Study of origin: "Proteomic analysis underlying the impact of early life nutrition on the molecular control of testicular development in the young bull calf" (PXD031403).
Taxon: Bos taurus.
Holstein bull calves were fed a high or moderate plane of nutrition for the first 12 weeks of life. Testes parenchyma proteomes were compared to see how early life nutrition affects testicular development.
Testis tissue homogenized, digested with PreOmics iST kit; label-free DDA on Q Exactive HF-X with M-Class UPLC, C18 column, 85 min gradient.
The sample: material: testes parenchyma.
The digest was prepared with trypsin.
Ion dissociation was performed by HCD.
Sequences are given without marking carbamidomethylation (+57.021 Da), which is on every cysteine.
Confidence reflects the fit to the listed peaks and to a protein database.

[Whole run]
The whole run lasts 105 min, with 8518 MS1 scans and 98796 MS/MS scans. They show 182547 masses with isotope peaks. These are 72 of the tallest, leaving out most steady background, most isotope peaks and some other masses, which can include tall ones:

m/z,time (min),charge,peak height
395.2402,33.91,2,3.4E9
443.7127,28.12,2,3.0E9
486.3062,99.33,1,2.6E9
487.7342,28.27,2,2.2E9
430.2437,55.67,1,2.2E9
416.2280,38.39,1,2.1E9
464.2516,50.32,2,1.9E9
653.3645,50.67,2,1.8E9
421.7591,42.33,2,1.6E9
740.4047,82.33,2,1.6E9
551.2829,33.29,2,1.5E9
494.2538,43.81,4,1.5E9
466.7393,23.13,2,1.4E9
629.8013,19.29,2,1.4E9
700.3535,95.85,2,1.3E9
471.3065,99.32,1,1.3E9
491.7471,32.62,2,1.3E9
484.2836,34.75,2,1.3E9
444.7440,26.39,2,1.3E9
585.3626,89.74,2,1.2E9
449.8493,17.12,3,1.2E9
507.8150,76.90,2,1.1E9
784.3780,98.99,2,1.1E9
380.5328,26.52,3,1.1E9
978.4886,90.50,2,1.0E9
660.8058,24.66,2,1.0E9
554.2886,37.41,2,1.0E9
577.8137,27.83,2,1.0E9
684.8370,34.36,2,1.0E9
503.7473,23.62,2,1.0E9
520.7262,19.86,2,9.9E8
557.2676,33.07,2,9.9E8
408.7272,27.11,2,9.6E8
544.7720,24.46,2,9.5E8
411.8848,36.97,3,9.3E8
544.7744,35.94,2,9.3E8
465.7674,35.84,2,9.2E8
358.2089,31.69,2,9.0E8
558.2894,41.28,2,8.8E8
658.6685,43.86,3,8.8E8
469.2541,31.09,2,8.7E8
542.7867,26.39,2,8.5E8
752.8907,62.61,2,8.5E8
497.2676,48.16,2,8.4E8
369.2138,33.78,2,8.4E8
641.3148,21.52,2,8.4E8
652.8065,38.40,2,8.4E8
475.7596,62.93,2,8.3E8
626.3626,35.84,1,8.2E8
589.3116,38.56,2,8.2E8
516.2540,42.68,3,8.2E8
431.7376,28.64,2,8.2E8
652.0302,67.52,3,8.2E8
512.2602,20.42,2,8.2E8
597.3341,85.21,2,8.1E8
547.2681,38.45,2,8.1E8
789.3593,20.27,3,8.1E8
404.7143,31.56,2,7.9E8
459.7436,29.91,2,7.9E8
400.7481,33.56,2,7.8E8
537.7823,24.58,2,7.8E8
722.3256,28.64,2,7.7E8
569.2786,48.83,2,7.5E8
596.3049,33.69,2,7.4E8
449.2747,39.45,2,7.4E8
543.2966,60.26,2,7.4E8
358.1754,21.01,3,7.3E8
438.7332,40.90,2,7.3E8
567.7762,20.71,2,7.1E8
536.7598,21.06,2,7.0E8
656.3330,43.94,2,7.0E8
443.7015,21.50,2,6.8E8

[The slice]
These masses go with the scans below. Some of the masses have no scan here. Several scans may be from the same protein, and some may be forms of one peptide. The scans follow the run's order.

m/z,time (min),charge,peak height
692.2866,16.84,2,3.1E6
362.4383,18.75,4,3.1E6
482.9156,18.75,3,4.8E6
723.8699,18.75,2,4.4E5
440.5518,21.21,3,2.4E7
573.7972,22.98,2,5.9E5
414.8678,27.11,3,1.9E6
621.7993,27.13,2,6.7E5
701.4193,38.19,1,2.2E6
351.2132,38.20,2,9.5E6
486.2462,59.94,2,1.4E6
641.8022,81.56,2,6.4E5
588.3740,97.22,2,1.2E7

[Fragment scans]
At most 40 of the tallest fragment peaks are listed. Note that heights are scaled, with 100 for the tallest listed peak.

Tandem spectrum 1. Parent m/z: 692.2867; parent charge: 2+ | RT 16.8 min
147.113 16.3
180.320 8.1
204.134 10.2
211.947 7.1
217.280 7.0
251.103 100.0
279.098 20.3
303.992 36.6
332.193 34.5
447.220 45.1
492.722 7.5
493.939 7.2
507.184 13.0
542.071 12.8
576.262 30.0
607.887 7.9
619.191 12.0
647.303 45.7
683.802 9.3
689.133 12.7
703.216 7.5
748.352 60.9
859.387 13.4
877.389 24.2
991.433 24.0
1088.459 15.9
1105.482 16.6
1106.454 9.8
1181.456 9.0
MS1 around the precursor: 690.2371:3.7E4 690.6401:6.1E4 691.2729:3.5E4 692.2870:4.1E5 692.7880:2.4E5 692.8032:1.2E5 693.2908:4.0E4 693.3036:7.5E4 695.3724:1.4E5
Match: DYNNETAEN(deam)GGAK [99%]
Protein: High mobility group nucleosome binding domain 5 (HMGN5, A0A3Q1LWS9)
Annotated peaks: y1 +K 147.113; y4 +GGA 332.193; y5 +N(deam) 447.220; y6 +E 576.262; y7 +A 647.303; y8 +T 748.352; y9 +E 877.389; y10 +N 991.433; y11 +N 1105.482; b2 +DY 279.098; b4 +NN 507.184; y9-H2O 859.387; y11-NH3 1088.459; a2 251.103

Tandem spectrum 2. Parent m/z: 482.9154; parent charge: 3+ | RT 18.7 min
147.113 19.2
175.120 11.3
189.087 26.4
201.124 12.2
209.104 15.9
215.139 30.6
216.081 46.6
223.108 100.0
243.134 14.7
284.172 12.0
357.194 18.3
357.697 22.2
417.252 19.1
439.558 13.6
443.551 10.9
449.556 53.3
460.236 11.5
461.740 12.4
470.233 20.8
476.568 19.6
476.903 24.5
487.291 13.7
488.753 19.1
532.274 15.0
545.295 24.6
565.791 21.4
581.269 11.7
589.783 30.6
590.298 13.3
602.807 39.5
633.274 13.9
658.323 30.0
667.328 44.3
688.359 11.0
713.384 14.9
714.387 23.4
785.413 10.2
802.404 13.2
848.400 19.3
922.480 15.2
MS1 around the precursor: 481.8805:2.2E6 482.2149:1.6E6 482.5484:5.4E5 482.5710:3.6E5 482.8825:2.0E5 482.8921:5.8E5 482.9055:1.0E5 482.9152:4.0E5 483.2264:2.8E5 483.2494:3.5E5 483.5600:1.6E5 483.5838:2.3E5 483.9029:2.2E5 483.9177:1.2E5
Match: IEDIKEEGEEKK [99%]
Protein: High mobility group nucleosome binding domain 5 (HMGN5, A0A3Q1LWS9)
Annotated peaks: y1 +K 147.113; y7 848.400; y8(2+) +K 488.753; y9(2+) +I 545.295; y10(2+) +D 602.807; y11(2+) +E 667.328; b2 +IE 243.134; y11-H2O(2+) 658.323; a2 215.139

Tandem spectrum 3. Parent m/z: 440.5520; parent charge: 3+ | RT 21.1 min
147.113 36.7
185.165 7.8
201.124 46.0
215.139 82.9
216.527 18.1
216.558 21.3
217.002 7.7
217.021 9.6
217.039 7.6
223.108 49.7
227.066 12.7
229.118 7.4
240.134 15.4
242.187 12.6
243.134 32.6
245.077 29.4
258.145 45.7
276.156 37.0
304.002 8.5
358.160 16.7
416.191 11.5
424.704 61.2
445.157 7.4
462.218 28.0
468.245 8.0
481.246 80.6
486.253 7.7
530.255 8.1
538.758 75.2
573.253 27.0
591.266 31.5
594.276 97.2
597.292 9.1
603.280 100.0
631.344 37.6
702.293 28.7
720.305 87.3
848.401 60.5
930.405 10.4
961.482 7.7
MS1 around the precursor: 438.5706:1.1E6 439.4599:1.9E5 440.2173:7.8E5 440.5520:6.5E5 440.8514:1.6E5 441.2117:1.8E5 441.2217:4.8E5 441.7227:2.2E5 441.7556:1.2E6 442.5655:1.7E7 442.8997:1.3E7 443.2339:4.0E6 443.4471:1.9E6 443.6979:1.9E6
Match: IEDIKEEGEEK via the M+1 peak [99%]
Protein: High mobility group nucleosome binding domain 5 (HMGN5, A0A3Q1LWS9)
Annotated peaks: y1 +K 147.113; y2 +E 276.156; y4 +GE 462.218; y5 +E 591.266; y6 +E 720.305; y7 +K 848.401; y7(2+) 424.704; y8 +I 961.482; y8(2+) 481.246; y9(2+) +D 538.758; y10(2+) +E 603.280; b2 +IE 243.134; b3 +D 358.160; y2-H2O 258.145; y5-H2O 573.253; y6-H2O 702.293; y7-NH3(2+) 416.191; y10-H2O(2+) 594.276; a2 215.139; int. DI-CO 201.124; int. ED-H2O 227.066; int. DI 229.118; int. IK 242.187; int. ED 245.077; int. EEGE 445.157; int. EDIK 486.253

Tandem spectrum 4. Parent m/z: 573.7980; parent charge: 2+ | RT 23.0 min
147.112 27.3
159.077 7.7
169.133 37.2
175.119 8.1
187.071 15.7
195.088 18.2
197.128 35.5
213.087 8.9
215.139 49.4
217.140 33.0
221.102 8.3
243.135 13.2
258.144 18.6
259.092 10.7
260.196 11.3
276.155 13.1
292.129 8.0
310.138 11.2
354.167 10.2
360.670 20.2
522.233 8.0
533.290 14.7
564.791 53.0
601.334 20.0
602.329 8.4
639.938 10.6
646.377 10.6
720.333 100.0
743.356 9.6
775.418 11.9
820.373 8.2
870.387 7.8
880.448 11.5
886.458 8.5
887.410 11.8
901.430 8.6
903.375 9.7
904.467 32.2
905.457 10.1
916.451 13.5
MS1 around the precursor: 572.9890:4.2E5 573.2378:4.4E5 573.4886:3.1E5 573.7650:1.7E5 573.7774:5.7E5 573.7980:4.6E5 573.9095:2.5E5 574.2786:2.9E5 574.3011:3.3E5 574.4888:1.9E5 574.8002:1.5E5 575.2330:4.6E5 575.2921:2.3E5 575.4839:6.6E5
Match: EIEEIKEEK [99%]
Protein: High mobility group nucleosome binding domain 5 (HMGN5, A0A3Q1LWS9)
Annotated peaks: y1 +K 147.112; y2 +E 276.155; y4 +KE 533.290; y5 +I 646.377; y6 +E 775.418; y7 +E 904.467; b2 +EI 243.135; y2-H2O 258.144; y7-H2O 886.458; b3-H2O 354.167; a2 215.139; p-H2O(2+) 564.791

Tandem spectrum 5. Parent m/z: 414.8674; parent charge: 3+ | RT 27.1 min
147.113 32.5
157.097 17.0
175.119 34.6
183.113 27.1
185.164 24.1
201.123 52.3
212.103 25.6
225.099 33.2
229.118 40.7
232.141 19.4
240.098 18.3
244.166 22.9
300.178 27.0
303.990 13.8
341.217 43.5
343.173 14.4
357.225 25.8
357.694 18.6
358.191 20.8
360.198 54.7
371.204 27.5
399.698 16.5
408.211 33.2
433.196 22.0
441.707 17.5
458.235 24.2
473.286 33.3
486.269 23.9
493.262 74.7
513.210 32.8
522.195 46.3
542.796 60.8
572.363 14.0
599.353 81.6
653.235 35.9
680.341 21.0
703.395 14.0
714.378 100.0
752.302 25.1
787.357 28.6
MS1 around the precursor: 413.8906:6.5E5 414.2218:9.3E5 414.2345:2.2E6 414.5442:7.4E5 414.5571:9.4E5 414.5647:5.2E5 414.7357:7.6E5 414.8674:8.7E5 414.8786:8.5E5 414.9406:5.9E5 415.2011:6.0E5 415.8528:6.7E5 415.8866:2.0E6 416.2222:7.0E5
Match: ESDAHMVIQGR [99%]
Protein: Nuclear RNA export factor 3 (NXF3, Q0II93)
Annotated peaks: y1 +R 175.119; y2 +G 232.141; y3 +Q 360.198; y4 +I 473.286; y6 +MV 703.395; y3-NH3 343.173; b5-H2O 522.195; b6-H2O 653.235; b7-H2O 752.302; b8-H2O(2+) 433.196; int. VIQ 341.217

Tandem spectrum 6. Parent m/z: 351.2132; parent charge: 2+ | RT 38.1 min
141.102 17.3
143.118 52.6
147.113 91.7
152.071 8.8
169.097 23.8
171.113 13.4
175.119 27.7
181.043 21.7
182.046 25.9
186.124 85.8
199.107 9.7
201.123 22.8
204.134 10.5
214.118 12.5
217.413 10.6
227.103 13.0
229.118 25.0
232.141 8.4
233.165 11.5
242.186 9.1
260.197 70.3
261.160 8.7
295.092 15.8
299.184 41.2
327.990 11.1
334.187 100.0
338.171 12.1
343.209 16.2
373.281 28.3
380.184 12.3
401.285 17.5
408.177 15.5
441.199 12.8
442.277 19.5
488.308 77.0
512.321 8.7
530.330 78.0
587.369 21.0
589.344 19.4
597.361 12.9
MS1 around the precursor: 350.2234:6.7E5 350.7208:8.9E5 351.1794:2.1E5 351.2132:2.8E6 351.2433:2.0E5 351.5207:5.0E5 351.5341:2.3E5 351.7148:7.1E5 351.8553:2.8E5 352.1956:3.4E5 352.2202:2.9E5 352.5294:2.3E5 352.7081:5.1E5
Match: GGVDILK [99%]
Protein: Teashirt zinc finger homeobox 1 (TSHZ1, G3MY13)
Annotated peaks: y1 +K 147.113; y2 +L 260.197; y3 +I 373.281; y4 +D 488.308; b3 +GGV 214.118; y2-H2O 242.186; a3 186.124

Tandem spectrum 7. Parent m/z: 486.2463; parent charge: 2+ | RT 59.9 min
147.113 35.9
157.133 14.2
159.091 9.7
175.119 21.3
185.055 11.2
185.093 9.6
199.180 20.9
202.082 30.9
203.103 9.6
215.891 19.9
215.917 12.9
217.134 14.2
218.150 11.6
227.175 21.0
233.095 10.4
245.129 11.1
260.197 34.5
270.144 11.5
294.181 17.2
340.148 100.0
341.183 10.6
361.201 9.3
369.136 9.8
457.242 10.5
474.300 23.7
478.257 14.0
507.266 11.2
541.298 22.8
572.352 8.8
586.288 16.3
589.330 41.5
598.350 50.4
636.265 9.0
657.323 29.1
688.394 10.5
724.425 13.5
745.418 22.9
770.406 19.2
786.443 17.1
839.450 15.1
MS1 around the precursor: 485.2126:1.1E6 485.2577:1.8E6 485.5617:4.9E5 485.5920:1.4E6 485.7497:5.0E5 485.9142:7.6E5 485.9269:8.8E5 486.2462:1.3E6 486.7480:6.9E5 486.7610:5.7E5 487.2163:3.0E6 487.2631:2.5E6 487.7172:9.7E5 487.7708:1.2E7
Match: SNLAEYFK [99%]
Protein: Nuclear RNA export factor 1 (NXF1, Q1RMS5)
Annotated peaks: y1 +K 147.113; y2 +F 294.181; y3 +Y 457.242; y4 +E 586.288; y5 +A 657.323; y6 +L 770.406; b2 +SN 202.082; b2-NH3 185.055

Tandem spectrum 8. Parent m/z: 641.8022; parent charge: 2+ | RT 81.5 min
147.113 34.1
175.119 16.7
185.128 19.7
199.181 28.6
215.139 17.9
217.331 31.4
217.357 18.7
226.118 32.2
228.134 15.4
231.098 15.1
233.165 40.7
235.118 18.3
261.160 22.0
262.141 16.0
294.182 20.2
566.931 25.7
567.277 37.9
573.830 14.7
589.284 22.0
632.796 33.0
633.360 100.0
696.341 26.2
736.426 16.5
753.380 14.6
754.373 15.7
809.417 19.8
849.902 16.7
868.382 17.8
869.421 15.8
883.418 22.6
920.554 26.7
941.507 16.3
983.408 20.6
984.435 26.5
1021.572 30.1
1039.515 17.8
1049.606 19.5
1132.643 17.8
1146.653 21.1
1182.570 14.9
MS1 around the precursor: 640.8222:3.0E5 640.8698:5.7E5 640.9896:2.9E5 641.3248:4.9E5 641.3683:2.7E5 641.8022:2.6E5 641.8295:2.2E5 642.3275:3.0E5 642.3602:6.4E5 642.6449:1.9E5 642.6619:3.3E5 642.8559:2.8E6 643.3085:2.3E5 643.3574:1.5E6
Match: QDETLESWFK [99%]
Protein: Nuclear RNA export factor 3 (NXF3, Q0II93)
Annotated peaks: y1 +K 147.113; y2 +F 294.182; y5 +ESW 696.341; y6 +L 809.417; y8 +ET 1039.515; p-H2O(2+) 632.796

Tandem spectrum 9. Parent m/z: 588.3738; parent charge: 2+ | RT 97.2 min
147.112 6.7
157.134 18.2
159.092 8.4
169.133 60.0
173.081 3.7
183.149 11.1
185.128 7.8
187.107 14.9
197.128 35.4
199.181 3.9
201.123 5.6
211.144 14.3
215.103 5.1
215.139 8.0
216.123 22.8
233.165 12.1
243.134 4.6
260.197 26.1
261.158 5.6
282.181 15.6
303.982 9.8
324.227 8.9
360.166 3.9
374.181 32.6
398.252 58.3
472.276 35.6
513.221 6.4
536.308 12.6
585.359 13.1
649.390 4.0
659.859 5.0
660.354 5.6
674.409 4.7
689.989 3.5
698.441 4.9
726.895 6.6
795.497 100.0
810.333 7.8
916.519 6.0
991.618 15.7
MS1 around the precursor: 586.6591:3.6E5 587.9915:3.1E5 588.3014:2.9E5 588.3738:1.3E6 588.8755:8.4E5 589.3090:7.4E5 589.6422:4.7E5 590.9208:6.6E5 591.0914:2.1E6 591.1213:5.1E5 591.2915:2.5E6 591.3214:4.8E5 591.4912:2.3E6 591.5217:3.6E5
Match: ALPVPIIPDLK [99%]
Protein: High mobility group nucleosome binding domain 5 (HMGN5, A0A3Q1LWS9)
Annotated peaks: y1 +K 147.112; y2 +L 260.197; y4 +PD 472.276; y5 +I 585.359; y6 +I 698.441; y7 +P 795.497; y7(2+) 398.252; y9 +PV 991.618; b2 +AL 185.128; b3 +P 282.181; a2 157.134; int. PV-CO 169.133; int. LP-CO 183.149; int. PV 197.128; int. LP 211.144; int. PII 324.227; int. PIIPD 536.308; int. PIIPDL 649.390

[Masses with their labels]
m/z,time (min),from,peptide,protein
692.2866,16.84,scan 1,DYNNETAEN(deam)GGAK,HMGN5
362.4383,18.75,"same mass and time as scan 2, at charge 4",IEDIKEEGEEKK,HMGN5
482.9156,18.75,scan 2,IEDIKEEGEEKK,HMGN5
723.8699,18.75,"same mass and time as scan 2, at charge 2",IEDIKEEGEEKK,HMGN5
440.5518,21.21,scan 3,IEDIKEEGEEK via the M+1 peak,HMGN5
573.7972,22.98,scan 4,EIEEIKEEK,HMGN5
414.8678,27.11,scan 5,ESDAHMVIQGR,NXF3
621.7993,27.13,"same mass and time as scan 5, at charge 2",ESDAHMVIQGR,NXF3
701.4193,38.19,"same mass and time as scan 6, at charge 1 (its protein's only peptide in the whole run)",GGVDILK,TSHZ1 (rests on one peptide)
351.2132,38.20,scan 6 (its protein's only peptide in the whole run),GGVDILK,TSHZ1 (rests on one peptide)
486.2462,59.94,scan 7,SNLAEYFK,NXF1
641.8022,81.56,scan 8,QDETLESWFK,NXF3
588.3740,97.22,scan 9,ALPVPIIPDLK,HMGN5

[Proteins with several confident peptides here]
- Scans 1, 2, 3, 4 and 9: 5 peptides of High mobility group nucleosome binding domain 5 (HMGN5, A0A3Q1LWS9). These scans cover residues 25-35, 73-85 and 95-115 of its 299 residues.
- Scans 5 and 8: 2 peptides of Nuclear RNA export factor 3 (NXF3, Q0II93). These scans cover residues 43-53 and 94-103 of its 529 residues.